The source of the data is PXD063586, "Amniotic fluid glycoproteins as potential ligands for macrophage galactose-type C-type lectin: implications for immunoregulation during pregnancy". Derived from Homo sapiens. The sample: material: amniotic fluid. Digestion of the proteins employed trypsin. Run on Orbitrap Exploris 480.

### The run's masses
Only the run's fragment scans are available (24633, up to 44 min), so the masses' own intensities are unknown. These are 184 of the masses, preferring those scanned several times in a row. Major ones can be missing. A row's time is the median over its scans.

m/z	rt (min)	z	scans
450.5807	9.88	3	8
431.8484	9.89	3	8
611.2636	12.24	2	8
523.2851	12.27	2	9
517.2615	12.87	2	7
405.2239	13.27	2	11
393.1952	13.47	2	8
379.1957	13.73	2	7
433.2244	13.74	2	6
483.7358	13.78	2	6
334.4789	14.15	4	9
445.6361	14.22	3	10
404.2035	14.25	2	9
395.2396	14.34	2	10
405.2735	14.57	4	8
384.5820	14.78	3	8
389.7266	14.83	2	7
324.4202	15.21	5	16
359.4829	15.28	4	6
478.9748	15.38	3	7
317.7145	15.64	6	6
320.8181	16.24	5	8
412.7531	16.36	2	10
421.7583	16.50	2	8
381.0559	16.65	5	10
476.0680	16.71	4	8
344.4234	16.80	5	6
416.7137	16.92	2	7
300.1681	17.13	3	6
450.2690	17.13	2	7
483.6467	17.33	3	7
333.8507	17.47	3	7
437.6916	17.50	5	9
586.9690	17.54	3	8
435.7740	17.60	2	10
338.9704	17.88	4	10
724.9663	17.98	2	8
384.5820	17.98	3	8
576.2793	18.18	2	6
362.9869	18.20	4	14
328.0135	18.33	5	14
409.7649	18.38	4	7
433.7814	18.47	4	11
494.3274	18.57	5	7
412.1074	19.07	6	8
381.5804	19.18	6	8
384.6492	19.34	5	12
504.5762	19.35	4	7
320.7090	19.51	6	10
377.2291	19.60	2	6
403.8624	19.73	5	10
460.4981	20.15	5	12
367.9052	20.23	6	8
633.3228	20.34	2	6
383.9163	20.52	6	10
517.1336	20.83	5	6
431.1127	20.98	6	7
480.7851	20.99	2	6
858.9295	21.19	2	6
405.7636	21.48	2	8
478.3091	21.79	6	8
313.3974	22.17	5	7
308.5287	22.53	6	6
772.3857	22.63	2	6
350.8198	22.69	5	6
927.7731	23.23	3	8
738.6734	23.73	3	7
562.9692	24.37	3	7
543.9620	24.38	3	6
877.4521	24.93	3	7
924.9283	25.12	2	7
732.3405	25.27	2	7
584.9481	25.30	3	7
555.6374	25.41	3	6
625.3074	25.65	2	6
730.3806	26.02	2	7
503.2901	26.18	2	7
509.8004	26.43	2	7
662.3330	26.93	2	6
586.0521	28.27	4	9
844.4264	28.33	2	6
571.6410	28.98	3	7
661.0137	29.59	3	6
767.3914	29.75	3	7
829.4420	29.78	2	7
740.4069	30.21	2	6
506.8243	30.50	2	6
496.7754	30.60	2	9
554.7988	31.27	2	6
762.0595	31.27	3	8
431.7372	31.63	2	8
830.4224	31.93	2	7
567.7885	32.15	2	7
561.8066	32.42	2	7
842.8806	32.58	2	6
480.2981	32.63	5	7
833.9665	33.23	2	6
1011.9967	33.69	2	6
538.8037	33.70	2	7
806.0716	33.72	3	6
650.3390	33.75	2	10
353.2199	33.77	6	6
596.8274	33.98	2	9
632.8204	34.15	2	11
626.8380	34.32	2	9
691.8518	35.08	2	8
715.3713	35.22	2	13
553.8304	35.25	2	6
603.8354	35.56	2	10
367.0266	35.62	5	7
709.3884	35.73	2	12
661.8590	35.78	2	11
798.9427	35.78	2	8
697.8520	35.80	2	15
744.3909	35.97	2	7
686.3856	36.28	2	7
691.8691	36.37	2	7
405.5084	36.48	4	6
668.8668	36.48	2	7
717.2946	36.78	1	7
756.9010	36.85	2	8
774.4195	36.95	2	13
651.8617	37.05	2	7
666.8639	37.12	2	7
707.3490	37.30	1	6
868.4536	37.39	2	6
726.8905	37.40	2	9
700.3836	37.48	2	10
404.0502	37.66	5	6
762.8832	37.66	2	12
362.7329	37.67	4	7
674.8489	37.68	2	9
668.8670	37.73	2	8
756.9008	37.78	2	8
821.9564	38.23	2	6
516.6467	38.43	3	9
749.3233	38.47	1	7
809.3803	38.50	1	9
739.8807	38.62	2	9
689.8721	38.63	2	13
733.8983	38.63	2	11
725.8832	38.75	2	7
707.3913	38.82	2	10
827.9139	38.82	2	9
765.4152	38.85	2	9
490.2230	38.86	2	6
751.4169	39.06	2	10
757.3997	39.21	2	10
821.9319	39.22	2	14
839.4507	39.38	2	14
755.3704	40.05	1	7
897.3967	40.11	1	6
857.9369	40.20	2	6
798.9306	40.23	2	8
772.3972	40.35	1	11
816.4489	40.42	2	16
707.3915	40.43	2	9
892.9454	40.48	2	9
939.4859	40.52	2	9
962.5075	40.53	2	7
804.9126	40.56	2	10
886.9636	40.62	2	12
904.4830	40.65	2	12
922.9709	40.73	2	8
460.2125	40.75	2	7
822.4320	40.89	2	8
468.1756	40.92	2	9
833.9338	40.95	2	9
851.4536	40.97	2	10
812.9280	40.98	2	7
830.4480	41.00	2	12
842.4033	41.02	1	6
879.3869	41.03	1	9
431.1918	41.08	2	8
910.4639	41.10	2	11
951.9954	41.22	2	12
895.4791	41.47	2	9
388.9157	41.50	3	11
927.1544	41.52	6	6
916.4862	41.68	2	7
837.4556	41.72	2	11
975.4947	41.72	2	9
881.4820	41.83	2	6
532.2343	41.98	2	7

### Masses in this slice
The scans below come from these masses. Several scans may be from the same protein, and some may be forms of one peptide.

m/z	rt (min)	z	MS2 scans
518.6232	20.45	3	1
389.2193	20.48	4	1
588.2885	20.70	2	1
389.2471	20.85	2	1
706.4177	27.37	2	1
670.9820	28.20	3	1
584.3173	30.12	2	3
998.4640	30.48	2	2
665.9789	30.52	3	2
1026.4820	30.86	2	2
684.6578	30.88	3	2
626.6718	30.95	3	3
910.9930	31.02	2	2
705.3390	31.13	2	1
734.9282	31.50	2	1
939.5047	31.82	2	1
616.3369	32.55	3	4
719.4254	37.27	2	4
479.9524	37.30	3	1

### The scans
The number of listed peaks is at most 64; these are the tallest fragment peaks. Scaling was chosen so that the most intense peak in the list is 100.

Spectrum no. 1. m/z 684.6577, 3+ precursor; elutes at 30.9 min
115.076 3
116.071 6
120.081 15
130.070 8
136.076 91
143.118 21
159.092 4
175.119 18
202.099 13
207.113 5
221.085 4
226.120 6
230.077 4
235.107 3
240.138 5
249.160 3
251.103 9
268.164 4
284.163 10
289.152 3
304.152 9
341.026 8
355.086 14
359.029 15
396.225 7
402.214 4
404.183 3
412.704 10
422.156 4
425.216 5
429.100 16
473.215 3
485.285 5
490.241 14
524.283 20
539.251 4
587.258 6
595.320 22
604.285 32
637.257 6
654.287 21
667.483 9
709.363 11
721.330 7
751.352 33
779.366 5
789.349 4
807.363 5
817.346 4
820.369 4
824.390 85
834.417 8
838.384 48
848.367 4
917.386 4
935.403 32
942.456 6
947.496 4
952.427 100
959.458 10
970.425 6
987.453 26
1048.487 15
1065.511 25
Match: (cam)-LPQQANDYLNSFNWER
Match probability: 70%
Runners-up: n/a
From: Apolipoprotein B-100 (APOB, P04114), if the peptide is right
Annotated peaks:
115.076 3 ?
116.071 6 ?
120.081 15 immonium F
130.070 8 ?
136.076 91 immonium Y
143.118 21 a1
159.092 4 immonium W
175.119 18 y1
202.099 13 ?
207.113 5 internal SF-CO
221.085 4 ?
226.120 6 internal PQ
230.077 4 internal ND
235.107 3 internal SF
240.138 5 ?
249.160 3 ?
251.103 9 ?
268.164 4 b2
284.163 10 ?
289.152 3 ?
304.152 9 ?
341.026 8 ?
355.086 14 ?
359.029 15 ?
396.225 7 b3
402.214 4 ?
404.183 3 ?
412.704 10 ?
422.156 4 ?
425.216 5 internal PQQA
429.100 16 ?
473.215 3 y3-NH3
485.285 5 ?
490.241 14 y3
524.283 20 b4
539.251 4 ?
587.258 6 y4-NH3
595.320 22 b5
604.285 32 y4
637.257 6 ?
654.287 21 internal PQQAND
667.483 9 ?
709.363 11 b6
721.330 7 ?
751.352 33 y5
779.366 5 ?
789.349 4 ?
807.363 5 b7-NH3
817.346 4 ?
820.369 4 y6-H2O
824.390 85 b7
834.417 8 ?
838.384 48 y6
848.367 4 ?
917.386 4 ?
935.403 32 y7-NH3
942.456 6 ?
947.496 4 ?
952.427 100 y7
959.458 10 a8
970.425 6 b8-NH3
987.453 26 b8
1048.487 15 y8-NH3
1065.511 25 y8

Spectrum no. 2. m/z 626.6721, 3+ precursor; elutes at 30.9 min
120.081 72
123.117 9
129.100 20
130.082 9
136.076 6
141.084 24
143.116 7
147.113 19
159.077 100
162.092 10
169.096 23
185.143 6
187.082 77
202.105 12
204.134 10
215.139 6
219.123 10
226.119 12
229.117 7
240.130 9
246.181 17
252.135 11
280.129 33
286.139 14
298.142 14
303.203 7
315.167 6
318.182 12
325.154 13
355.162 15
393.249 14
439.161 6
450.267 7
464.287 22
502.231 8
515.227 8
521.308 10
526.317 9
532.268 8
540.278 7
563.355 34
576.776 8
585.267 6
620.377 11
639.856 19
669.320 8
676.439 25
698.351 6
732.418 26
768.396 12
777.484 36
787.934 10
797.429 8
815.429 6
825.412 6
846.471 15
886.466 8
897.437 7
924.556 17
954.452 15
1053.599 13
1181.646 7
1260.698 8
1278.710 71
Match: DAVEK(cam)PQEFTIVAFVK
Match probability: 85%
Runners-up: n/a
From: Apolipoprotein B-100 (APOB, P04114)
Annotated peaks:
120.081 72 immonium F
123.117 9 ?
129.100 20 ?
130.082 9 ?
136.076 6 ?
141.084 24 ?
143.116 7 ?
147.113 19 y1
159.077 100 a2
162.092 10 ?
169.096 23 ?
185.143 6 ?
187.082 77 ?
202.105 12 ?
204.134 10 ?
215.139 6 internal TI
219.123 10 ?
226.119 12 internal PQ
229.117 7 internal VE
240.130 9 ?
246.181 17 y2
252.135 11 ?
280.129 33 ?
286.139 14 b3
298.142 14 ?
303.203 7 ?
315.167 6 internal EK(cam)
318.182 12 internal VAF
325.154 13 ?
355.162 15 internal PQE
393.249 14 y3
439.161 6 ?
450.267 7 ?
464.287 22 y4
502.231 8 internal PQEF
515.227 8 ?
521.308 10 ?
526.317 9 ?
532.268 8 ?
540.278 7 internal EK(cam)PQ
563.355 34 y5
576.776 8 ?
585.267 6 ?
620.377 11 ?
639.856 19 y11^2+
669.320 8 ?
676.439 25 y6
698.351 6 ?
732.418 26 y12^2+
768.396 12 ?
777.484 36 y7
787.934 10 y13-H2O^2+
797.429 8 ?
815.429 6 ?
825.412 6 b7
846.471 15 y14^2+
886.466 8 ?
897.437 7 ?
924.556 17 y8
954.452 15 b8
1053.599 13 y9
1181.646 7 y10
1260.698 8 y11-H2O
1278.710 71 y11

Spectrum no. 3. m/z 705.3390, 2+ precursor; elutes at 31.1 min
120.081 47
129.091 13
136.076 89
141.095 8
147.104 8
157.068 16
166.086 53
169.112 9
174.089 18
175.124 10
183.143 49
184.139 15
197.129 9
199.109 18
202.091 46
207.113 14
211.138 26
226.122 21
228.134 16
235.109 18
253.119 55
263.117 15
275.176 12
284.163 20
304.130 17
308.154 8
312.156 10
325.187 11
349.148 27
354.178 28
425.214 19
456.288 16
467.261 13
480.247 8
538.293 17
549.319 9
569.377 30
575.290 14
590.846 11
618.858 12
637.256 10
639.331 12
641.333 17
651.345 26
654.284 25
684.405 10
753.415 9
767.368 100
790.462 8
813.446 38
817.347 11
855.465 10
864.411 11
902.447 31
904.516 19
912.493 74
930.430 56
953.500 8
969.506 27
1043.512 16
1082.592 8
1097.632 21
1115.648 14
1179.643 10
Match: LPQQANDYLNSF
Match probability: 99%
Runners-up: n/a
From: Apolipoprotein B-100 (APOB, P04114)
Annotated peaks:
120.081 47 immonium F
129.091 13 ?
136.076 89 immonium Y
141.095 8 ?
147.104 8 ?
157.068 16 ?
166.086 53 y1
169.112 9 ?
174.089 18 ?
175.124 10 ?
183.143 49 ?
184.139 15 ?
197.129 9 ?
199.109 18 ?
202.091 46 ?
207.113 14 ?
211.138 26 ?
226.122 21 ?
228.134 16 ?
235.109 18 y2-H2O
253.119 55 y2
263.117 15 ?
275.176 12 ?
284.163 20 ?
304.130 17 ?
308.154 8 ?
312.156 10 ?
325.187 11 ?
349.148 27 y3-H2O
354.178 28 internal PQQ
425.214 19 internal PQQA
456.288 16 ?
467.261 13 b4
480.247 8 y4
538.293 17 b5
549.319 9 ?
569.377 30 ?
575.290 14 ?
590.846 11 ?
618.858 12 ?
637.256 10 ?
639.331 12 ?
641.333 17 ?
651.345 26 ?
654.284 25 internal PQQAND
684.405 10 ?
753.415 9 ?
767.368 100 b7
790.462 8 ?
813.446 38 ?
817.347 11 ?
855.465 10 ?
864.411 11 ?
902.447 31 ?
904.516 19 ?
912.493 74 ?
930.430 56 b8
953.500 8 ?
969.506 27 ?
1043.512 16 b9
1082.592 8 ?
1097.632 21 ?
1115.648 14 ?
1179.643 10 ?

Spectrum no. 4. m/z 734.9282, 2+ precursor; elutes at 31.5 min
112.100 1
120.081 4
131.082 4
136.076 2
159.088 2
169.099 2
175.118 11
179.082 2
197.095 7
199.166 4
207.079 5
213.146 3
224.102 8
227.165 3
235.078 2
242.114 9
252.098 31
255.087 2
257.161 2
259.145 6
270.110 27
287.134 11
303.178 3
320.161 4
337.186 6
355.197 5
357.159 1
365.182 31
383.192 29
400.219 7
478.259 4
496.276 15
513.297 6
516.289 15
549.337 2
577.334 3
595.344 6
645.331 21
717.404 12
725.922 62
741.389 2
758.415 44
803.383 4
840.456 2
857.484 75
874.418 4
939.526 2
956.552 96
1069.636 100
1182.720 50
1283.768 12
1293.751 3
Match: (cam)-QTIIVVLENVQR
Match probability: 60%
Runners-up: n/a
From: Apolipoprotein B-100 (APOB, P04114), if the peptide is right
Annotated peaks:
112.100 1 ?
120.081 4 ?
131.082 4 ?
136.076 2 ?
159.088 2 ?
169.099 2 ?
175.118 11 y1
179.082 2 ?
197.095 7 ?
199.166 4 ?
207.079 5 ?
213.146 3 ?
224.102 8 ?
227.165 3 ?
235.078 2 ?
242.114 9 ?
252.098 31 ?
255.087 2 ?
257.161 2 ?
259.145 6 ?
270.110 27 b2-NH3
287.134 11 b2
303.178 3 y2
320.161 4 ?
337.186 6 ?
355.197 5 ?
357.159 1 ?
365.182 31 ?
383.192 29 b3-NH3
400.219 7 b3
478.259 4 ?
496.276 15 b4-NH3
513.297 6 ?
516.289 15 y4
549.337 2 ?
577.334 3 ?
595.344 6 b5-NH3
645.331 21 y5
717.404 12 ?
725.922 62 precursor-H2O^2+
741.389 2 y6-NH3
758.415 44 y6
803.383 4 ?
840.456 2 y7-NH3
857.484 75 y7
874.418 4 ?
939.526 2 y8-NH3
956.552 96 y8
1069.636 100 y9
1182.720 50 y10
1283.768 12 y11
1293.751 3 ?

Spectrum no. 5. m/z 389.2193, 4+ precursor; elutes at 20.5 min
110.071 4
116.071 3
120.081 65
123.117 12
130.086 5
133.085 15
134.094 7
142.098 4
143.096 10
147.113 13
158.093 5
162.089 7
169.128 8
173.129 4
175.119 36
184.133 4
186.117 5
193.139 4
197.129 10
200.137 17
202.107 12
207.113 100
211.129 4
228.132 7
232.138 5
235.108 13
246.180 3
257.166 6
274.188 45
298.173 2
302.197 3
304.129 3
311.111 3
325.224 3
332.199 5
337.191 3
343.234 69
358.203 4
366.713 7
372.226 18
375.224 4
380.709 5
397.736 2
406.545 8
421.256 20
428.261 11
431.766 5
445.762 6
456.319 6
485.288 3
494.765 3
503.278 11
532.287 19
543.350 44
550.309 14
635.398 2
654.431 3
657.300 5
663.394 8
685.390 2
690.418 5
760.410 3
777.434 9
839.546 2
Match: (cam)-NLKHINIDQFVR
Match probability: 25%
Runners-up: NLKH(cam)INIDQFVR (25%); NLK(cam)HINIDQFVR (25%)
From: Apolipoprotein B-100 (APOB, P04114), if the peptide is right
Annotated peaks for the first candidate:
110.071 4 immonium H
116.071 3 ?
120.081 65 immonium F
123.117 12 ?
130.086 5 ?
133.085 15 ?
134.094 7 ?
142.098 4 ?
143.096 10 ?
147.113 13 ?
158.093 5 y1-NH3
162.089 7 ?
169.128 8 ?
173.129 4 ?
175.119 36 y1
184.133 4 ?
186.117 5 ?
193.139 4 ?
197.129 10 ?
200.137 17 ?
202.107 12 ?
207.113 100 ?
211.129 4 y3^2+
228.132 7 ?
232.138 5 ?
235.108 13 ?
246.180 3 ?
257.166 6 ?
274.188 45 y2
298.173 2 ?
302.197 3 ?
304.129 3 ?
311.111 3 ?
325.224 3 ?
332.199 5 b5^2+
337.191 3 ?
343.234 69 ?
358.203 4 ?
366.713 7 ?
372.226 18 ?
375.224 4 ?
380.709 5 b6-NH3^2+
397.736 2 ?
406.545 8 ?
421.256 20 y3
428.261 11 ?
431.766 5 ?
445.762 6 b7^2+
456.319 6 ?
485.288 3 ?
494.765 3 b8-NH3^2+
503.278 11 b8^2+
532.287 19 y4-NH3
543.350 44 ?
550.309 14 b4
635.398 2 a5
654.431 3 ?
657.300 5 ?
663.394 8 b5
685.390 2 ?
690.418 5 ?
760.410 3 b6-NH3
777.434 9 b6
839.546 2 ?

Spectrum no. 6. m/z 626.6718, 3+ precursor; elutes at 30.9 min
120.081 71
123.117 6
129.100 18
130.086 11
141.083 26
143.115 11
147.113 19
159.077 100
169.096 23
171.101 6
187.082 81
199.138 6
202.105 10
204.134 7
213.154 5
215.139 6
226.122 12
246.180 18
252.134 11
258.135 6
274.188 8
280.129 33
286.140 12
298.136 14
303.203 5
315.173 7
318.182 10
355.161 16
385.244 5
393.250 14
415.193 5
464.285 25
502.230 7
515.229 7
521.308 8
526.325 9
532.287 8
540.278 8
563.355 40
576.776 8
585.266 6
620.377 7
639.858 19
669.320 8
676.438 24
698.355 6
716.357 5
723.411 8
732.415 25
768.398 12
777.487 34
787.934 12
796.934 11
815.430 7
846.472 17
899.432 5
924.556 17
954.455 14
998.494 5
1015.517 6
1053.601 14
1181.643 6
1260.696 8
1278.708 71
Same precursor as scan 2 and at about the same time. Shared peaks include that scan's y6, y7, y8, y9, y11, y11^2+, y12^2+ and y14^2+.
Match: DAVEK(cam)PQEFTIVAFVK
Match probability: 90%
Runners-up: n/a
From: Apolipoprotein B-100 (APOB, P04114)
Annotated peaks:
120.081 71 immonium F
123.117 6 ?
129.100 18 ?
130.086 11 y1-NH3
141.083 26 ?
143.115 11 ?
147.113 19 y1
159.077 100 a2
169.096 23 ?
171.101 6 ?
187.082 81 ?
199.138 6 ?
202.105 10 ?
204.134 7 ?
213.154 5 ?
215.139 6 internal TI
226.122 12 ?
246.180 18 y2
252.134 11 ?
258.135 6 ?
274.188 8 ?
280.129 33 ?
286.140 12 b3
298.136 14 ?
303.203 5 ?
315.173 7 ?
318.182 10 internal VAF
355.161 16 internal PQE
385.244 5 internal TIVA
393.250 14 y3
415.193 5 ?
464.285 25 y4
502.230 7 internal PQEF
515.229 7 ?
521.308 8 ?
526.325 9 ?
532.287 8 ?
540.278 8 internal EK(cam)PQ
563.355 40 y5
576.776 8 ?
585.266 6 ?
620.377 7 ?
639.858 19 y11^2+
669.320 8 ?
676.438 24 y6
698.355 6 ?
716.357 5 internal PQEFTI
723.411 8 y12-H2O^2+
732.415 25 y12^2+
768.398 12 ?
777.487 34 y7
787.934 12 y13-H2O^2+
796.934 11 y13^2+
815.430 7 ?
846.472 17 y14^2+
899.432 5 ?
924.556 17 y8
954.455 14 b8
998.494 5 ?
1015.517 6 ?
1053.601 14 y9
1181.643 6 ?
1260.696 8 y11-H2O
1278.708 71 y11

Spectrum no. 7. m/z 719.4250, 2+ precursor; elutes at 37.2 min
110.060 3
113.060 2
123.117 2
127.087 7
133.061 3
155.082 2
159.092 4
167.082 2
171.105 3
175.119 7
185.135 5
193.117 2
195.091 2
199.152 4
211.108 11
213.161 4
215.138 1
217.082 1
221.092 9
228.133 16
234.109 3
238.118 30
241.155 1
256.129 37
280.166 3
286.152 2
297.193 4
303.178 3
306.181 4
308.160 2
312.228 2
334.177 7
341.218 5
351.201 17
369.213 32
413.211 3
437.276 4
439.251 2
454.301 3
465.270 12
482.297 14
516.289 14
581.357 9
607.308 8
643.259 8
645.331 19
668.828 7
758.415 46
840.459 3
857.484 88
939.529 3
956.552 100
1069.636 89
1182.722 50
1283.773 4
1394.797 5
Match: (+26)-QTIIVVLENVQR
Match probability: 90%
Runners-up: n/a
From: Apolipoprotein B-100 (APOB, P04114)
Annotated peaks:
110.060 3 ?
113.060 2 ?
123.117 2 ?
127.087 7 a1
133.061 3 ?
155.082 2 b1
159.092 4 ?
167.082 2 ?
171.105 3 ?
175.119 7 y1
185.135 5 ?
193.117 2 ?
195.091 2 ?
199.152 4 ?
211.108 11 ?
213.161 4 internal IV
215.138 1 internal TI
217.082 1 ?
221.092 9 ?
228.133 16 a2
234.109 3 ?
238.118 30 b2-H2O
241.155 1 ?
256.129 37 b2
280.166 3 ?
286.152 2 y2-NH3
297.193 4 ?
303.178 3 y2
306.181 4 ?
308.160 2 ?
312.228 2 internal IVV
334.177 7 ?
341.218 5 a3
351.201 17 b3-H2O
369.213 32 b3
413.211 3 ?
437.276 4 ?
439.251 2 ?
454.301 3 a4
465.270 12 b4-NH3
482.297 14 b4
516.289 14 y4
581.357 9 ?
607.308 8 ?
643.259 8 ?
645.331 19 y5
668.828 7 ?
758.415 46 y6
840.459 3 y7-NH3
857.484 88 y7
939.529 3 y8-NH3
956.552 100 y8
1069.636 89 y9
1182.722 50 y10
1283.773 4 y11
1394.797 5 ?

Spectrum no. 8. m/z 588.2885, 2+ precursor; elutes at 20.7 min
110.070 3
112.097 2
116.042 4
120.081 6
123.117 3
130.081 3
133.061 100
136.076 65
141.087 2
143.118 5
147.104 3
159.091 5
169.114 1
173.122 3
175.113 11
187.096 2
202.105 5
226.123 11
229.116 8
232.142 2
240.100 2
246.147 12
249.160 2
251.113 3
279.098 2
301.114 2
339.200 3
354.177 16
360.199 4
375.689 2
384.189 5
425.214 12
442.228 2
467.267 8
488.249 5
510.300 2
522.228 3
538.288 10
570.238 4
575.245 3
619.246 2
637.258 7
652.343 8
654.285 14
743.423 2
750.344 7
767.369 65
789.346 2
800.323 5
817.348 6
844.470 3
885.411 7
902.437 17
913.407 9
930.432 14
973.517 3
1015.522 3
Relative to scan 3, the neutral mass is about 234.10 Da lighter. The peaks in common include scan 3's b4, b5, b7 and b8. Moved by the same mass: scan 3's y4 to 246.15 (y2 here).
Match: LPQQANDYLN
Match probability: 99%
Runners-up: n/a
From: Apolipoprotein B-100 (APOB, P04114)
Annotated peaks:
110.070 3 ?
112.097 2 ?
116.042 4 ?
120.081 6 ?
123.117 3 ?
130.081 3 ?
133.061 100 y1
136.076 65 immonium Y
141.087 2 ?
143.118 5 ?
147.104 3 ?
159.091 5 ?
169.114 1 ?
173.122 3 ?
175.113 11 ?
187.096 2 ?
202.105 5 ?
226.123 11 ?
229.116 8 y2-NH3
232.142 2 ?
240.100 2 ?
246.147 12 y2
249.160 2 ?
251.113 3 ?
279.098 2 internal DY
301.114 2 internal AND
339.200 3 b3
354.177 16 internal PQQ
360.199 4 ?
375.689 2 ?
384.189 5 ?
425.214 12 internal PQQA
442.228 2 ?
467.267 8 b4
488.249 5 ?
510.300 2 a5
522.228 3 ?
538.288 10 b5
570.238 4 ?
575.245 3 ?
619.246 2 ?
637.258 7 ?
652.343 8 b6
654.285 14 internal PQQAND
743.423 2 ?
750.344 7 b7-NH3
767.369 65 b7
789.346 2 ?
800.323 5 ?
817.348 6 ?
844.470 3 ?
885.411 7 ?
902.437 17 a8
913.407 9 b8-NH3
930.432 14 b8
973.517 3 ?
1015.522 3 ?

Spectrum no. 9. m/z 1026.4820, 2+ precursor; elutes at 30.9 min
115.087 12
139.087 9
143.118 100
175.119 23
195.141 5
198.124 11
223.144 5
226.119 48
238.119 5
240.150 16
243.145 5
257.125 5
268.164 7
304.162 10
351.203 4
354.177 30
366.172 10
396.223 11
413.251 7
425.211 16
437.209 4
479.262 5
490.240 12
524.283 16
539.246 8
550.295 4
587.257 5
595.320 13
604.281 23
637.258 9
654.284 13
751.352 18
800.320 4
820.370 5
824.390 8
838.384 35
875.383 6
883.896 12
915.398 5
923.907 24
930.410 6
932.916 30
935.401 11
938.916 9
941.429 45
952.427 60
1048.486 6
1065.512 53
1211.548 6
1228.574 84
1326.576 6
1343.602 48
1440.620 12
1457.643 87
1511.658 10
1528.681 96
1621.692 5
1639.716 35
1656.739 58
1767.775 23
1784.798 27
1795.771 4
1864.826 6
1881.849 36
Match: (cam)-LPQQANDYLNSFNWER
Match probability: 85%
Runners-up: n/a
From: Apolipoprotein B-100 (APOB, P04114)
Annotated peaks:
115.087 12 ?
139.087 9 ?
143.118 100 a1
175.119 23 y1
195.141 5 ?
198.124 11 internal PQ-CO
223.144 5 ?
226.119 48 internal PQ
238.119 5 ?
240.150 16 ?
243.145 5 ?
257.125 5 internal QQ
268.164 7 b2
304.162 10 y2
351.203 4 ?
354.177 30 internal PQQ
366.172 10 ?
396.223 11 b3
413.251 7 ?
425.211 16 internal PQQA
437.209 4 ?
479.262 5 ?
490.240 12 y3
524.283 16 b4
539.246 8 ?
550.295 4 ?
587.257 5 y4-NH3
595.320 13 b5
604.281 23 y4
637.258 9 ?
654.284 13 internal PQQAND
751.352 18 y5
800.320 4 ?
820.370 5 y6-H2O
824.390 8 b7
838.384 35 y6
875.383 6 ?
883.896 12 y14-H2O^2+
915.398 5 ?
923.907 24 ?
930.410 6 ?
932.916 30 y15-NH3^2+
935.401 11 y7-NH3
938.916 9 ?
941.429 45 y15^2+
952.427 60 y7
1048.486 6 y8-NH3
1065.512 53 y8
1211.548 6 y9-NH3
1228.574 84 y9
1326.576 6 y10-NH3
1343.602 48 y10
1440.620 12 y11-NH3
1457.643 87 y11
1511.658 10 y12-NH3
1528.681 96 y12
1621.692 5 ?
1639.716 35 y13-NH3
1656.739 58 y13
1767.775 23 y14-NH3
1784.798 27 y14
1795.771 4 ?
1864.826 6 y15-NH3
1881.849 36 y15

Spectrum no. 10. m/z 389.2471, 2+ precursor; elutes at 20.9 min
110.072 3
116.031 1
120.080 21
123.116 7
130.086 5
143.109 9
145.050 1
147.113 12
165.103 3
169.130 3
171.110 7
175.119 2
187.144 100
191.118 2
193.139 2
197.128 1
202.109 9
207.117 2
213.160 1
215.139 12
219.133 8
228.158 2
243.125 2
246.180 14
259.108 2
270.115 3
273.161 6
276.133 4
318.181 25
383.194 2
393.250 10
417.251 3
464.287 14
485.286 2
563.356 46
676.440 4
Relative to scan 6, this peptide measures about 1100.51 Da lighter. Shared peaks include scan 6's y1, y2, y3, y4, y5 and y6.
Match: TIVAFVK
Match probability: 99%
Runners-up: n/a
From: Apolipoprotein B-100 (APOB, P04114)
Annotated peaks:
110.072 3 ?
116.031 1 ?
120.080 21 immonium F
123.116 7 ?
130.086 5 y1-NH3
143.109 9 ?
145.050 1 ?
147.113 12 y1
165.103 3 ?
169.130 3 ?
171.110 7 ?
175.119 2 ?
187.144 100 a2
191.118 2 ?
193.139 2 ?
197.128 1 b2-H2O
202.109 9 ?
207.117 2 ?
213.160 1 internal IV
215.139 12 b2
219.133 8 ?
228.158 2 ?
243.125 2 ?
246.180 14 y2
259.108 2 ?
270.115 3 ?
273.161 6 ?
276.133 4 ?
318.181 25 internal VAF
383.194 2 ?
393.250 10 y3
417.251 3 internal VAFV
464.287 14 y4
485.286 2 ?
563.356 46 y5
676.440 4 y6

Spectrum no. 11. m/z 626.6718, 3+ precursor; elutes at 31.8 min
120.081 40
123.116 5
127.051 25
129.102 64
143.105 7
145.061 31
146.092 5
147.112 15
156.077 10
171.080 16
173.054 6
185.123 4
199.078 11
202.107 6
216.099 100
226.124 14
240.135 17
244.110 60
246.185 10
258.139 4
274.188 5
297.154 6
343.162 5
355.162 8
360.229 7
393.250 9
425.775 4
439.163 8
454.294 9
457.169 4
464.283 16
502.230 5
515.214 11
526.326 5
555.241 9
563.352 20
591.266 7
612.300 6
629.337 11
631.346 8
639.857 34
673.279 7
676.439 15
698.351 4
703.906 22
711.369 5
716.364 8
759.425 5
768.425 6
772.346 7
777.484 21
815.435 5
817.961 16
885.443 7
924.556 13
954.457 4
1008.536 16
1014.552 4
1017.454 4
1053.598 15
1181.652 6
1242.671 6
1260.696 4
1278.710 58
Same precursor as scan 6. A modification may sit on another residue here, which would move the fragments between the two sites. Shared peaks include scan 6's y4, y5, y6, y7, y8, y9, y11 and y11^2+.
Match: (cam)-DAVEKPQEFTIVAFVK
Match probability: 85%
Runners-up: n/a
From: Apolipoprotein B-100 (APOB, P04114)
Annotated peaks:
120.081 40 immonium F
123.116 5 ?
127.051 25 ?
129.102 64 y1-H2O
143.105 7 ?
145.061 31 a1
146.092 5 ?
147.112 15 y1
156.077 10 ?
171.080 16 ?
173.054 6 b1
185.123 4 ?
199.078 11 ?
202.107 6 ?
216.099 100 a2
226.124 14 ?
240.135 17 ?
244.110 60 ?
246.185 10 y2
258.139 4 ?
274.188 5 ?
297.154 6 ?
343.162 5 b3
355.162 8 internal PQE
360.229 7 ?
393.250 9 y3
425.775 4 ?
439.163 8 ?
454.294 9 ?
457.169 4 ?
464.283 16 y4
502.230 5 internal PQEF
515.214 11 ?
526.326 5 ?
555.241 9 ?
563.352 20 y5
591.266 7 ?
612.300 6 ?
629.337 11 ?
631.346 8 y11-NH3^2+
639.857 34 y11^2+
673.279 7 ?
676.439 15 y6
698.351 4 ?
703.906 22 y12^2+
711.369 5 ?
716.364 8 internal PQEFTI
759.425 5 y13-H2O^2+
768.425 6 y13^2+
772.346 7 ?
777.484 21 y7
815.435 5 ?
817.961 16 y14^2+
885.443 7 ?
924.556 13 y8
954.457 4 b8
1008.536 16 ?
1014.552 4 ?
1017.454 4 ?
1053.598 15 y9
1181.652 6 y10
1242.671 6 ?
1260.696 4 y11-H2O
1278.710 58 y11

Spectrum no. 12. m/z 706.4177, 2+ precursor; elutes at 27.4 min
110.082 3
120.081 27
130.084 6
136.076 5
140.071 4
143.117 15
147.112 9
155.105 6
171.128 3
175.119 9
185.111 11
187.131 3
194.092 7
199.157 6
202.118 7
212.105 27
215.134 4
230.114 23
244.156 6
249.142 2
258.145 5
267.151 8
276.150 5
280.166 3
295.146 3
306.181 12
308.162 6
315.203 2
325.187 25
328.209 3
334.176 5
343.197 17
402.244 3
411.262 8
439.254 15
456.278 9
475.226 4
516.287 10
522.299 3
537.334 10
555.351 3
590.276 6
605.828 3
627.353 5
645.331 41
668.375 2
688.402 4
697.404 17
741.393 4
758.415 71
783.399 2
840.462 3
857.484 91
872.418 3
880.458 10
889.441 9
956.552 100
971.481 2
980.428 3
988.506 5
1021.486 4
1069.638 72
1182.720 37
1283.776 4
Compared with scan 7, the neutral mass is about 26.01 Da lighter. Shared peaks include that scan's y4, y5, y6, y7, y8, y9, y10 and y11. Shifted by that mass: scan 7's b2 to 230.11, b3 to 343.20, b4 to 456.28.
Match: QTIIVVLENVQR
Match probability: 99%
Runners-up: n/a
From: Apolipoprotein B-100 (APOB, P04114)
Annotated peaks:
110.082 3 ?
120.081 27 ?
130.084 6 ?
136.076 5 ?
140.071 4 ?
143.117 15 ?
147.112 9 ?
155.105 6 ?
171.128 3 ?
175.119 9 y1
185.111 11 ?
187.131 3 ?
194.092 7 ?
199.157 6 ?
202.118 7 a2
212.105 27 b2-H2O
215.134 4 ?
230.114 23 b2
244.156 6 ?
249.142 2 ?
258.145 5 ?
267.151 8 ?
276.150 5 ?
280.166 3 ?
295.146 3 ?
306.181 12 ?
308.162 6 ?
315.203 2 a3
325.187 25 b3-H2O
328.209 3 ?
334.176 5 ?
343.197 17 b3
402.244 3 y3
411.262 8 ?
439.254 15 b4-NH3
456.278 9 b4
475.226 4 ?
516.287 10 y4
522.299 3 ?
537.334 10 ?
555.351 3 b5
590.276 6 ?
605.828 3 ?
627.353 5 ?
645.331 41 y5
668.375 2 ?
688.402 4 ?
697.404 17 ?
741.393 4 y6-NH3
758.415 71 y6
783.399 2 ?
840.462 3 y7-NH3
857.484 91 y7
872.418 3 ?
880.458 10 ?
889.441 9 ?
956.552 100 y8
971.481 2 ?
980.428 3 ?
988.506 5 ?
1021.486 4 ?
1069.638 72 y9
1182.720 37 y10
1283.776 4 y11

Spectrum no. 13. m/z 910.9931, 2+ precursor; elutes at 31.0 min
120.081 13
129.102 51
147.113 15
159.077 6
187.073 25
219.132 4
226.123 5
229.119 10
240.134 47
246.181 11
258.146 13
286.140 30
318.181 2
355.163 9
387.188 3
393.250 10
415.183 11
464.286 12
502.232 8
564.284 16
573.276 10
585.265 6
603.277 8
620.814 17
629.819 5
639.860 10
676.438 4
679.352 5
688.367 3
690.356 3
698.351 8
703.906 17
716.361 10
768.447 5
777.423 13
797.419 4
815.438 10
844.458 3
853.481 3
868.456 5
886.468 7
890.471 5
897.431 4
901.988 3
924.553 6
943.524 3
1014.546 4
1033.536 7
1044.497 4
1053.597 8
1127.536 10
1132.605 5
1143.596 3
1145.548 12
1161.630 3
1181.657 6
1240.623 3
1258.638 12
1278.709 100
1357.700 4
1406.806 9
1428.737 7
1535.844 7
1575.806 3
Relative to scan 6, the neutral mass is about 57.02 Da lighter. Shared peaks include that scan's y2, y3, y4, y6, y8, y9, y11 and y11^2+. Moved by the same mass, divided by the ion's charge: that scan's b8 to 897.43, y12^2+ to 703.91.
Match: DAVEKPQEFTIVAFVK
Match probability: 99%
Runners-up: n/a
From: Apolipoprotein B-100 (APOB, P04114)
Annotated peaks:
120.081 13 immonium F
129.102 51 y1-H2O
147.113 15 y1
159.077 6 a2
187.073 25 b2
219.132 4 ?
226.123 5 ?
229.119 10 internal VE
240.134 47 ?
246.181 11 y2
258.146 13 a3
286.140 30 b3
318.181 2 internal VAF
355.163 9 internal PQE
387.188 3 a4
393.250 10 y3
415.183 11 b4
464.286 12 y4
502.232 8 internal PQEF
564.284 16 ?
573.276 10 b10^2+
585.265 6 ?
603.277 8 internal PQEFT
620.814 17 b11-H2O^2+
629.819 5 b11^2+
639.860 10 y11^2+
676.438 4 y6
679.352 5 b12^2+
688.367 3 ?
690.356 3 ?
698.351 8 ?
703.906 17 y12^2+
716.361 10 internal PQEFTI
768.447 5 ?
777.423 13 ?
797.419 4 ?
815.438 10 ?
844.458 3 ?
853.481 3 y15^2+
868.456 5 ?
886.468 7 ?
890.471 5 ?
897.431 4 b8
901.988 3 precursor-H2O^2+
924.553 6 y8
943.524 3 ?
1014.546 4 ?
1033.536 7 ?
1044.497 4 b9
1053.597 8 y9
1127.536 10 b10-H2O
1132.605 5 ?
1143.596 3 ?
1145.548 12 b10
1161.630 3 ?
1181.657 6 y10
1240.623 3 b11-H2O
1258.638 12 b11
1278.709 100 y11
1357.700 4 b12
1406.806 9 y12
1428.737 7 b13
1535.844 7 y13
1575.806 3 b14

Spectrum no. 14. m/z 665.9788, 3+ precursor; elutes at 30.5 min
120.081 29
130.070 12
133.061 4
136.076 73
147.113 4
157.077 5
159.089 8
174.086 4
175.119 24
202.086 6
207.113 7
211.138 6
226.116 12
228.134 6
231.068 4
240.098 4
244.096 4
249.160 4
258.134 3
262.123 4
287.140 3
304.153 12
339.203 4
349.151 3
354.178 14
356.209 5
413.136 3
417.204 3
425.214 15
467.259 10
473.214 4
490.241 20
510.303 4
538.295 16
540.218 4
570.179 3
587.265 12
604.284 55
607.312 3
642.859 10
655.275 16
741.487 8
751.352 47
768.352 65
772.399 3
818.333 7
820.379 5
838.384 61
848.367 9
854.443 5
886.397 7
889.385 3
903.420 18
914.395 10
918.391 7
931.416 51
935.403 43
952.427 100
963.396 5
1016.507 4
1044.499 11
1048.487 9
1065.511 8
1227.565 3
Against scan 9, this peptide measures about 56.03 Da lighter. Recurring here: that scan's y1, y3, y4, y5, y6, y7 and y8. Moved by the same mass: scan 9's b7 to 768.35.
Match: LPQQAN(deam)DYLNSFNWER
Match probability: 95%
Runners-up: n/a
From: Apolipoprotein B-100 (APOB, P04114)
Annotated peaks:
120.081 29 immonium F
130.070 12 ?
133.061 4 ?
136.076 73 immonium Y
147.113 4 ?
157.077 5 ?
159.089 8 ?
174.086 4 ?
175.119 24 y1
202.086 6 ?
207.113 7 ?
211.138 6 ?
226.116 12 internal PQ
228.134 6 internal LN
231.068 4 ?
240.098 4 ?
244.096 4 ?
249.160 4 ?
258.134 3 ?
262.123 4 ?
287.140 3 ?
304.153 12 ?
339.203 4 b3
349.151 3 internal NSF
354.178 14 internal PQQ
356.209 5 ?
413.136 3 ?
417.204 3 ?
425.214 15 internal PQQA
467.259 10 b4
473.214 4 y3-NH3
490.241 20 y3
510.303 4 a5
538.295 16 b5
540.218 4 ?
570.179 3 ?
587.265 12 ?
604.284 55 y4
607.312 3 ?
642.859 10 ?
655.275 16 ?
741.487 8 ?
751.352 47 y5
768.352 65 b7
772.399 3 ?
818.333 7 ?
820.379 5 y6-H2O
838.384 61 y6
848.367 9 ?
854.443 5 ?
886.397 7 ?
889.385 3 ?
903.420 18 a8
914.395 10 b8-NH3
918.391 7 ?
931.416 51 b8
935.403 43 y7-NH3
952.427 100 y7
963.396 5 ?
1016.507 4 a9
1044.499 11 b9
1048.487 9 y8-NH3
1065.511 8 y8
1227.565 3 b11-H2O

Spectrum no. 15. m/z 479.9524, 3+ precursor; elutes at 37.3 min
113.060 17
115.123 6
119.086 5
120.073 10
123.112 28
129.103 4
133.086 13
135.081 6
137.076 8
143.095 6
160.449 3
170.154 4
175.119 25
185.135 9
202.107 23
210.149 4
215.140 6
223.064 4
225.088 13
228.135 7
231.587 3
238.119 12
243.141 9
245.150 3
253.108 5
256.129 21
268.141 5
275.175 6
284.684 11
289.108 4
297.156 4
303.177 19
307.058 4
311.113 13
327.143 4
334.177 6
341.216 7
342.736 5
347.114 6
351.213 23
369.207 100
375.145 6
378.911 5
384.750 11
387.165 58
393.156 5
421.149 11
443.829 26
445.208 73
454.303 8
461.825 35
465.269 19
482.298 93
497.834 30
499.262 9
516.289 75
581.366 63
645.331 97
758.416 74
The same neutral mass as scan 7, in a different charge state and at about the same time. The peaks in common include scan 7's b2, b4, y1, y2, y4, y5 and y6.
Match: (+26)-QTIIVVLENVQR
Match probability: 90%
Runners-up: n/a
From: Apolipoprotein B-100 (APOB, P04114)
Annotated peaks:
113.060 17 ?
115.123 6 ?
119.086 5 ?
120.073 10 ?
123.112 28 ?
129.103 4 ?
133.086 13 ?
135.081 6 ?
137.076 8 ?
143.095 6 ?
160.449 3 ?
170.154 4 ?
175.119 25 y1
185.135 9 ?
202.107 23 ?
210.149 4 ?
215.140 6 internal TI
223.064 4 ?
225.088 13 ?
228.135 7 a2
231.587 3 ?
238.119 12 b2-H2O
243.141 9 ?
245.150 3 ?
253.108 5 ?
256.129 21 b2
268.141 5 ?
275.175 6 ?
284.684 11 ?
289.108 4 ?
297.156 4 ?
303.177 19 y2
307.058 4 ?
311.113 13 ?
327.143 4 ?
334.177 6 ?
341.216 7 a3
342.736 5 ?
347.114 6 ?
351.213 23 ?
369.207 100 ?
375.145 6 ?
378.911 5 ?
384.750 11 ?
387.165 58 ?
393.156 5 ?
421.149 11 ?
443.829 26 ?
445.208 73 ?
454.303 8 a4
461.825 35 ?
465.269 19 b4-NH3
482.298 93 b4
497.834 30 ?
499.262 9 y4-NH3
516.289 75 y4
581.366 63 b5
645.331 97 y5
758.416 74 y6

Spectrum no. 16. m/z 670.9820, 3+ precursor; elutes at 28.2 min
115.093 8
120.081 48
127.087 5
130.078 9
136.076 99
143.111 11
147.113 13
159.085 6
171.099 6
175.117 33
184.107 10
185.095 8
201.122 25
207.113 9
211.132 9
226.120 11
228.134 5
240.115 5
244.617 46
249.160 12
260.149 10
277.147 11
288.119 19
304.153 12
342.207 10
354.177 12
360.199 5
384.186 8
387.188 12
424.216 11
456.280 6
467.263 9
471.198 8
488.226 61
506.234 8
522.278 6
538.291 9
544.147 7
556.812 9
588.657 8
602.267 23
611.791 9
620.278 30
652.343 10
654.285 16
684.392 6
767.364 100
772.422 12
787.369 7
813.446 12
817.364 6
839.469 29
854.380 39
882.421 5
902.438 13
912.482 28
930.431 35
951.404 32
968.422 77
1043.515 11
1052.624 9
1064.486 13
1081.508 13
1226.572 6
Against scan 14, the neutral mass is about 15.01 Da heavier. Shared peaks include that scan's b4, b5 and y1.
Match: LPQQANDYLNSFNW(ox)ER
Match probability: 75%
Runners-up: n/a
From: Apolipoprotein B-100 (APOB, P04114), if the peptide is right
Annotated peaks:
115.093 8 ?
120.081 48 immonium F
127.087 5 ?
130.078 9 ?
136.076 99 immonium Y
143.111 11 ?
147.113 13 ?
159.085 6 ?
171.099 6 ?
175.117 33 y1
184.107 10 ?
185.095 8 ?
201.122 25 ?
207.113 9 ?
211.132 9 ?
226.120 11 internal PQ
228.134 5 internal LN
240.115 5 ?
244.617 46 y3-H2O^2+
249.160 12 ?
260.149 10 ?
277.147 11 ?
288.119 19 ?
304.153 12 ?
342.207 10 ?
354.177 12 internal PQQ
360.199 5 ?
384.186 8 ?
387.188 12 ?
424.216 11 ?
456.280 6 ?
467.263 9 b4
471.198 8 ?
488.226 61 y3-H2O
506.234 8 y3
522.278 6 ?
538.291 9 b5
544.147 7 ?
556.812 9 ?
588.657 8 ?
602.267 23 y4-H2O
611.791 9 ?
620.278 30 y4
652.343 10 b6
654.285 16 internal PQQAND
684.392 6 ?
767.364 100 b7
772.422 12 ?
787.369 7 ?
813.446 12 ?
817.364 6 ?
839.469 29 ?
854.380 39 y6
882.421 5 ?
902.438 13 a8
912.482 28 ?
930.431 35 b8
951.404 32 y7-NH3
968.422 77 y7
1043.515 11 b9
1052.624 9 ?
1064.486 13 y8-NH3
1081.508 13 y8
1226.572 6 b11-H2O

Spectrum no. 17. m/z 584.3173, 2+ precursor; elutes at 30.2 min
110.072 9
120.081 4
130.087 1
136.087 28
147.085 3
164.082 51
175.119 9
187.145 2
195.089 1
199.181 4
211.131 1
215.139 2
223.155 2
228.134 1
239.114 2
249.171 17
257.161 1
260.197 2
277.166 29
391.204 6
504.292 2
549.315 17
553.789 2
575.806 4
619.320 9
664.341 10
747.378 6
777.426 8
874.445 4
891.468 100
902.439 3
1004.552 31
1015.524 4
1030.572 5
Match: (+26)-HINIDQFVR
Match probability: 85%
Runners-up: n/a
From: Apolipoprotein B-100 (APOB, P04114)
Annotated peaks:
110.072 9 immonium H
120.081 4 immonium F
130.087 1 ?
136.087 28 a1
147.085 3 ?
164.082 51 b1
175.119 9 y1
187.145 2 ?
195.089 1 ?
199.181 4 ?
211.131 1 ?
215.139 2 ?
223.155 2 ?
228.134 1 internal IN
239.114 2 ?
249.171 17 a2
257.161 1 y2-NH3
260.197 2 ?
277.166 29 b2
391.204 6 ?
504.292 2 b4
549.315 17 y4
553.789 2 ?
575.806 4 precursor-NH3^2+
619.320 9 b5
664.341 10 y5
747.378 6 b6
777.426 8 y6
874.445 4 y7-NH3
891.468 100 y7
902.439 3 ?
1004.552 31 y8
1015.524 4 ?
1030.572 5 ?

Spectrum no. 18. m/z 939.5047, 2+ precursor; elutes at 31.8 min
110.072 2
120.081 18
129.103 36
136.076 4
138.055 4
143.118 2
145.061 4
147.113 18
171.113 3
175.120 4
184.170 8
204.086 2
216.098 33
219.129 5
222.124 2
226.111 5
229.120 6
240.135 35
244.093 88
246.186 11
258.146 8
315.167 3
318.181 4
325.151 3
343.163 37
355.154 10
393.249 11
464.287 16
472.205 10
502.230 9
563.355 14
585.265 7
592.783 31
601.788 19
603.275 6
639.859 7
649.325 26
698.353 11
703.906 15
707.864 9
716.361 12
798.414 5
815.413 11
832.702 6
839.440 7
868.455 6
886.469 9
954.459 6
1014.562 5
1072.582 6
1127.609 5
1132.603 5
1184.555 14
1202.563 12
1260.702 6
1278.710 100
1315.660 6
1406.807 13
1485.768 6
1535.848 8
Match: D(cam)AVEKPQEFTIVAFVK
Match probability: 50%
Runners-up: (cam)-DAVEKPQEFTIVAFVK (20%)
From: Apolipoprotein B-100 (APOB, P04114), if the peptide is right
Annotated peaks for the first candidate:
110.072 2 ?
120.081 18 immonium F
129.103 36 y1-H2O
136.076 4 ?
138.055 4 ?
143.118 2 internal AV-CO
145.061 4 a1
147.113 18 y1
171.113 3 internal AV
175.120 4 ?
184.170 8 ?
204.086 2 ?
216.098 33 a2
219.129 5 ?
222.124 2 ?
226.111 5 ?
229.120 6 internal VE
240.135 35 internal EK-H2O
244.093 88 b2
246.186 11 ?
258.146 8 internal EK
315.167 3 a3
318.181 4 internal VAF
325.151 3 b3-H2O
343.163 37 b3
355.154 10 ?
393.249 11 y3
464.287 16 y4
472.205 10 b4
502.230 9 internal PQEF
563.355 14 y5
585.265 7 ?
592.783 31 b10-H2O^2+
601.788 19 b10^2+
603.275 6 internal PQEFT
639.859 7 y11^2+
649.325 26 b11-H2O^2+
698.353 11 ?
703.906 15 y12^2+
707.864 9 b12^2+
716.361 12 internal PQEFTI
798.414 5 ?
815.413 11 ?
832.702 6 ?
839.440 7 ?
868.455 6 ?
886.469 9 ?
954.459 6 b8
1014.562 5 ?
1072.582 6 ?
1127.609 5 ?
1132.603 5 ?
1184.555 14 b10-H2O
1202.563 12 b10
1260.702 6 y11-H2O
1278.710 100 y11
1315.660 6 b11
1406.807 13 y12
1485.768 6 b13
1535.848 8 y13

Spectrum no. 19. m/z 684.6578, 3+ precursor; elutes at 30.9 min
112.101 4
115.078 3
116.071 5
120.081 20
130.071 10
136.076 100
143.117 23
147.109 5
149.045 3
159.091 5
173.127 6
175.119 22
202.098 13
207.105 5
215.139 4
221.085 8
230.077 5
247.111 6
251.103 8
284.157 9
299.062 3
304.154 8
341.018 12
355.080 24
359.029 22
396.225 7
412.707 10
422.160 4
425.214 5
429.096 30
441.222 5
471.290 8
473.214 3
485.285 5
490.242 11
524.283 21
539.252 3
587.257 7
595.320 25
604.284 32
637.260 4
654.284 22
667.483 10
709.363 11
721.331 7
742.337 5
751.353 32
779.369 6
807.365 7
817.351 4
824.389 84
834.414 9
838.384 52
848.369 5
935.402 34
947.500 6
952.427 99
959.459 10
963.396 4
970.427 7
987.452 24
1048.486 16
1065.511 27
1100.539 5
The same neutral mass as scan 9, at another charge and at about the same time. Recurring here: scan 9's b7, y1, y3, y4, y5, y6, y7 and y8.
Match: (cam)-LPQQANDYLNSFNWER
Match probability: 70%
Runners-up: n/a
From: Apolipoprotein B-100 (APOB, P04114), if the peptide is right
Annotated peaks:
112.101 4 ?
115.078 3 ?
116.071 5 ?
120.081 20 immonium F
130.071 10 ?
136.076 100 immonium Y
143.117 23 a1
147.109 5 ?
149.045 3 ?
159.091 5 immonium W
173.127 6 ?
175.119 22 y1
202.098 13 ?
207.105 5 ?
215.139 4 ?
221.085 8 ?
230.077 5 internal ND
247.111 6 ?
251.103 8 ?
284.157 9 ?
299.062 3 ?
304.154 8 ?
341.018 12 ?
355.080 24 ?
359.029 22 ?
396.225 7 b3
412.707 10 ?
422.160 4 ?
425.214 5 internal PQQA
429.096 30 ?
441.222 5 ?
471.290 8 ?
473.214 3 y3-NH3
485.285 5 ?
490.242 11 y3
524.283 21 b4
539.252 3 ?
587.257 7 y4-NH3
595.320 25 b5
604.284 32 y4
637.260 4 ?
654.284 22 internal PQQAND
667.483 10 ?
709.363 11 b6
721.331 7 ?
742.337 5 ?
751.353 32 y5
779.369 6 ?
807.365 7 b7-NH3
817.351 4 ?
824.389 84 b7
834.414 9 ?
838.384 52 y6
848.369 5 ?
935.402 34 y7-NH3
947.500 6 ?
952.427 99 y7
959.459 10 a8
963.396 4 ?
970.427 7 b8-NH3
987.452 24 b8
1048.486 16 y8-NH3
1065.511 27 y8
1100.539 5 b9

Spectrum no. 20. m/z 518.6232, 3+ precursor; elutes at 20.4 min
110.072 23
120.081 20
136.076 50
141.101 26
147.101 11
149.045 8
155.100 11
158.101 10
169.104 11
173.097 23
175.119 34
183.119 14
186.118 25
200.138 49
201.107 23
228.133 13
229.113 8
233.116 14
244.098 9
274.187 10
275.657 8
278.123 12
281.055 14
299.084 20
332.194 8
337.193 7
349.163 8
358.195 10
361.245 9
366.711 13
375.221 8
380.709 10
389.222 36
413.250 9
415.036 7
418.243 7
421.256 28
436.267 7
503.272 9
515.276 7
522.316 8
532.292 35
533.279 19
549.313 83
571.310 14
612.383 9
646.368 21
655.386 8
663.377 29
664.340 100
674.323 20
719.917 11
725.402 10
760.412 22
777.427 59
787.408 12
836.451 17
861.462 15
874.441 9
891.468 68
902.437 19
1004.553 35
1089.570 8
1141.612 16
Compared with scan 17, the neutral mass is about 386.23 Da heavier. Shared peaks include that scan's y1, y4, y5, y7 and y8.
Match: NLK(cam)HINIDQFVR
Match probability: 85%
Runners-up: n/a
From: Apolipoprotein B-100 (APOB, P04114)
Annotated peaks:
110.072 23 immonium H
120.081 20 immonium F
136.076 50 ?
141.101 26 ?
147.101 11 ?
149.045 8 ?
155.100 11 ?
158.101 10 ?
169.104 11 ?
173.097 23 ?
175.119 34 y1
183.119 14 ?
186.118 25 ?
200.138 49 a2
201.107 23 ?
228.133 13 b2
229.113 8 ?
233.116 14 ?
244.098 9 ?
274.187 10 y2
275.657 8 b4^2+
278.123 12 ?
281.055 14 ?
299.084 20 ?
332.194 8 ?
337.193 7 ?
349.163 8 ?
358.195 10 ?
361.245 9 ?
366.711 13 ?
375.221 8 ?
380.709 10 b6-NH3^2+
389.222 36 b6^2+
413.250 9 b3
415.036 7 ?
418.243 7 ?
421.256 28 y3
436.267 7 internal LK(cam)H
503.272 9 b8^2+
515.276 7 ?
522.316 8 ?
532.292 35 b4-H2O
533.279 19 b4-NH3
549.313 83 y4
571.310 14 y9^2+
612.383 9 ?
646.368 21 b5-NH3
655.386 8 ?
663.377 29 ?
664.340 100 y5
674.323 20 ?
719.917 11 ?
725.402 10 ?
760.412 22 b6-NH3
777.427 59 b6
787.408 12 ?
836.451 17 ?
861.462 15 ?
874.441 9 y7-NH3
891.468 68 y7
902.437 19 ?
1004.553 35 y8
1089.570 8 ?
1141.612 16 y9

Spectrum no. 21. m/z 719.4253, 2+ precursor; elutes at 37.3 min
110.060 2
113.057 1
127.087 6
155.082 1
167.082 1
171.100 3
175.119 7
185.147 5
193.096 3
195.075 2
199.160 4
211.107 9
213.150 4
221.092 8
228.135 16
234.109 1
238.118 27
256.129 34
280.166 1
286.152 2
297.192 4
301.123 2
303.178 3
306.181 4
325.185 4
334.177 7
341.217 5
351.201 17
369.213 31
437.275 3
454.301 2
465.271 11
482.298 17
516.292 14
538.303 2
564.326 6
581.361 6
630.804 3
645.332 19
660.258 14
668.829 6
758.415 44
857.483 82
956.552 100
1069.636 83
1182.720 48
The same precursor as scan 7 and at about the same time. The peaks in common include scan 7's y2, y4, y5, y6, y7, y8, y9 and y10.
Match: (+26)-QTIIVVLENVQR
Match probability: 90%
Runners-up: n/a
From: Apolipoprotein B-100 (APOB, P04114)
Annotated peaks:
110.060 2 ?
113.057 1 ?
127.087 6 a1
155.082 1 b1
167.082 1 ?
171.100 3 ?
175.119 7 y1
185.147 5 ?
193.096 3 ?
195.075 2 ?
199.160 4 ?
211.107 9 ?
213.150 4 ?
221.092 8 ?
228.135 16 a2
234.109 1 ?
238.118 27 b2-H2O
256.129 34 b2
280.166 1 ?
286.152 2 y2-NH3
297.192 4 ?
301.123 2 ?
303.178 3 y2
306.181 4 ?
325.185 4 ?
334.177 7 ?
341.217 5 a3
351.201 17 b3-H2O
369.213 31 b3
437.275 3 ?
454.301 2 a4
465.271 11 b4-NH3
482.298 17 b4
516.292 14 y4
538.303 2 ?
564.326 6 ?
581.361 6 b5
630.804 3 ?
645.332 19 y5
660.258 14 ?
668.829 6 ?
758.415 44 y6
857.483 82 y7
956.552 100 y8
1069.636 83 y9
1182.720 48 y10

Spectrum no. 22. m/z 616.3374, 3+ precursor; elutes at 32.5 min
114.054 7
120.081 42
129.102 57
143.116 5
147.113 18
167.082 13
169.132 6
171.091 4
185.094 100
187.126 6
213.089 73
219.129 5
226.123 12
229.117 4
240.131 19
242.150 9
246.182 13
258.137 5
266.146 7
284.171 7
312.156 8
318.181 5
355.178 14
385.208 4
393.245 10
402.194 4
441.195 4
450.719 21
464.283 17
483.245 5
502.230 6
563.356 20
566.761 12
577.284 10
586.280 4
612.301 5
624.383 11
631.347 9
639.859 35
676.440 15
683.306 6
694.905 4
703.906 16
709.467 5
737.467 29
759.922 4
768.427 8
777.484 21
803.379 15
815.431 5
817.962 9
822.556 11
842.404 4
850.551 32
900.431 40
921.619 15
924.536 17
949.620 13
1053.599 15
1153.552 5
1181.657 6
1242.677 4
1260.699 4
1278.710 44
Relative to scan 13, this peptide measures about 26.02 Da heavier. The peaks in common include that scan's y2, y4, y6, y9, y10, y11, y11^2+ and y12^2+. Shifted by that mass, divided by the ion's charge: scan 13's b2 to 213.09, b3 to 312.16, b4 to 441.20, b10^2+ to 586.28.
Match: (+26)-DAVEKPQEFTIVAFVK
Match probability: 90%
Runners-up: n/a
From: Apolipoprotein B-100 (APOB, P04114)
Annotated peaks:
114.054 7 a1
120.081 42 immonium F
129.102 57 y1-H2O
143.116 5 ?
147.113 18 y1
167.082 13 ?
169.132 6 ?
171.091 4 ?
185.094 100 a2
187.126 6 ?
213.089 73 b2
219.129 5 ?
226.123 12 ?
229.117 4 internal VE
240.131 19 ?
242.150 9 ?
246.182 13 y2
258.137 5 ?
266.146 7 ?
284.171 7 ?
312.156 8 b3
318.181 5 internal VAF
355.178 14 ?
385.208 4 ?
393.245 10 ?
402.194 4 ?
441.195 4 b4
450.719 21 ?
464.283 17 y4
483.245 5 ?
502.230 6 internal PQEF
563.356 20 y5
566.761 12 ?
577.284 10 b10-H2O^2+
586.280 4 b10^2+
612.301 5 ?
624.383 11 ?
631.347 9 y11-NH3^2+
639.859 35 y11^2+
676.440 15 y6
683.306 6 ?
694.905 4 y12-H2O^2+
703.906 16 y12^2+
709.467 5 ?
737.467 29 ?
759.922 4 ?
768.427 8 y13^2+
777.484 21 y7
803.379 15 ?
815.431 5 ?
817.962 9 y14^2+
822.556 11 ?
842.404 4 ?
850.551 32 ?
900.431 40 ?
921.619 15 ?
924.536 17 ?
949.620 13 ?
1053.599 15 y9
1153.552 5 b10-H2O
1181.657 6 y10
1242.677 4 ?
1260.699 4 y11-H2O
1278.710 44 y11

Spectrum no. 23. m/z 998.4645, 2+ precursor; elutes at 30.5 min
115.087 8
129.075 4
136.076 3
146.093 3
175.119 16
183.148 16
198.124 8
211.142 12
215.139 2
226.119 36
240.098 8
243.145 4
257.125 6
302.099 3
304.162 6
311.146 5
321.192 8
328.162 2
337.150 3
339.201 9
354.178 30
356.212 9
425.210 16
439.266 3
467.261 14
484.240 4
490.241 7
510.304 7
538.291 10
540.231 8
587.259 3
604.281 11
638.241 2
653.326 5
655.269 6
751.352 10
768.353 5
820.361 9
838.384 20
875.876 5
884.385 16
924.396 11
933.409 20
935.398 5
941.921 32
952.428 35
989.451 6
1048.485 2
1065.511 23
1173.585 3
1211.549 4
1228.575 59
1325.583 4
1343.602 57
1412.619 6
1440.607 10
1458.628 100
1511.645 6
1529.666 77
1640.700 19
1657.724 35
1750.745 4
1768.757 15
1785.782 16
Same neutral mass as scan 14, at another charge and at about the same time. Shared peaks include scan 14's b7, y1, y3, y4, y5, y6, y7 and y8.
Match: LPQQAN(deam)DYLNSFNWER
Match probability: 99%
Runners-up: n/a
From: Apolipoprotein B-100 (APOB, P04114)
Annotated peaks:
115.087 8 ?
129.075 4 ?
136.076 3 immonium Y
146.093 3 ?
175.119 16 y1
183.148 16 a2
198.124 8 internal PQ-CO
211.142 12 b2
215.139 2 ?
226.119 36 internal PQ
240.098 8 ?
243.145 4 ?
257.125 6 internal QQ
302.099 3 internal AN(deam)D
304.162 6 y2
311.146 5 ?
321.192 8 b3-H2O
328.162 2 internal QQA
337.150 3 ?
339.201 9 b3
354.178 30 internal PQQ
356.212 9 ?
425.210 16 ?
439.266 3 a4
467.261 14 b4
484.240 4 ?
490.241 7 y3
510.304 7 ?
538.291 10 ?
540.231 8 ?
587.259 3 y4-NH3
604.281 11 y4
638.241 2 ?
653.326 5 b6
655.269 6 internal PQQAN(deam)D
751.352 10 y5
768.353 5 b7
820.361 9 ?
838.384 20 y6
875.876 5 ?
884.385 16 y14-H2O^2+
924.396 11 ?
933.409 20 y15-NH3^2+
935.398 5 y7-NH3
941.921 32 y15^2+
952.428 35 y7
989.451 6 precursor-H2O^2+
1048.485 2 y8-NH3
1065.511 23 y8
1173.585 3 ?
1211.549 4 y9-NH3
1228.575 59 y9
1325.583 4 y10-H2O
1343.602 57 y10
1412.619 6 ?
1440.607 10 y11-H2O
1458.628 100 y11
1511.645 6 y12-H2O
1529.666 77 y12
1640.700 19 y13-NH3
1657.724 35 y13
1750.745 4 ?
1768.757 15 y14-NH3
1785.782 16 y14

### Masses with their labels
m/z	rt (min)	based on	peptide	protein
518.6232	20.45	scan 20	NLK(cam)HINIDQFVR	APOB
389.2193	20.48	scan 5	(cam)-NLKHINIDQFVR (only a guess)	APOB, if the peptide is right
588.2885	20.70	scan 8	LPQQANDYLN	APOB
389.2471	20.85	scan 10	TIVAFVK	APOB
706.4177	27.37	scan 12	QTIIVVLENVQR	APOB
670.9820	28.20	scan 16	LPQQANDYLNSFNW(ox)ER (uncertain)	APOB, if the peptide is right
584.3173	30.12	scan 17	(+26)-HINIDQFVR	APOB
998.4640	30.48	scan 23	LPQQAN(deam)DYLNSFNWER	APOB
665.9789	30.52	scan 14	LPQQAN(deam)DYLNSFNWER	APOB
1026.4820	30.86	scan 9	(cam)-LPQQANDYLNSFNWER	APOB
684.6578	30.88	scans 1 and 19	(cam)-LPQQANDYLNSFNWER (uncertain)	APOB, if the peptide is right
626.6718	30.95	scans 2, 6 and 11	DAVEK(cam)PQEFTIVAFVK	APOB
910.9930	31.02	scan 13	DAVEKPQEFTIVAFVK	APOB
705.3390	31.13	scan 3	LPQQANDYLNSF	APOB
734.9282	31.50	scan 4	(cam)-QTIIVVLENVQR (uncertain)	APOB, if the peptide is right
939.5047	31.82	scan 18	D(cam)AVEKPQEFTIVAFVK (only a guess)	APOB, if the peptide is right
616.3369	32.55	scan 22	(+26)-DAVEKPQEFTIVAFVK	APOB
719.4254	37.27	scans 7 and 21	(+26)-QTIIVVLENVQR	APOB
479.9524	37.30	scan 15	(+26)-QTIIVVLENVQR	APOB

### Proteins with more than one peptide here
- Scans 2, 3, 6, 7, 8, 9, 10, 11, 12, 13, 14, 15, 17, 20, 21, 22 and 23: 8 peptides of Apolipoprotein B-100 (APOB, P04114). These scans cover residues 2044-2059, 2086-2109 and 2118-2133 of its 4563 residues. Scans 1, 4, 5, 16, 18 and 19 may belong here too.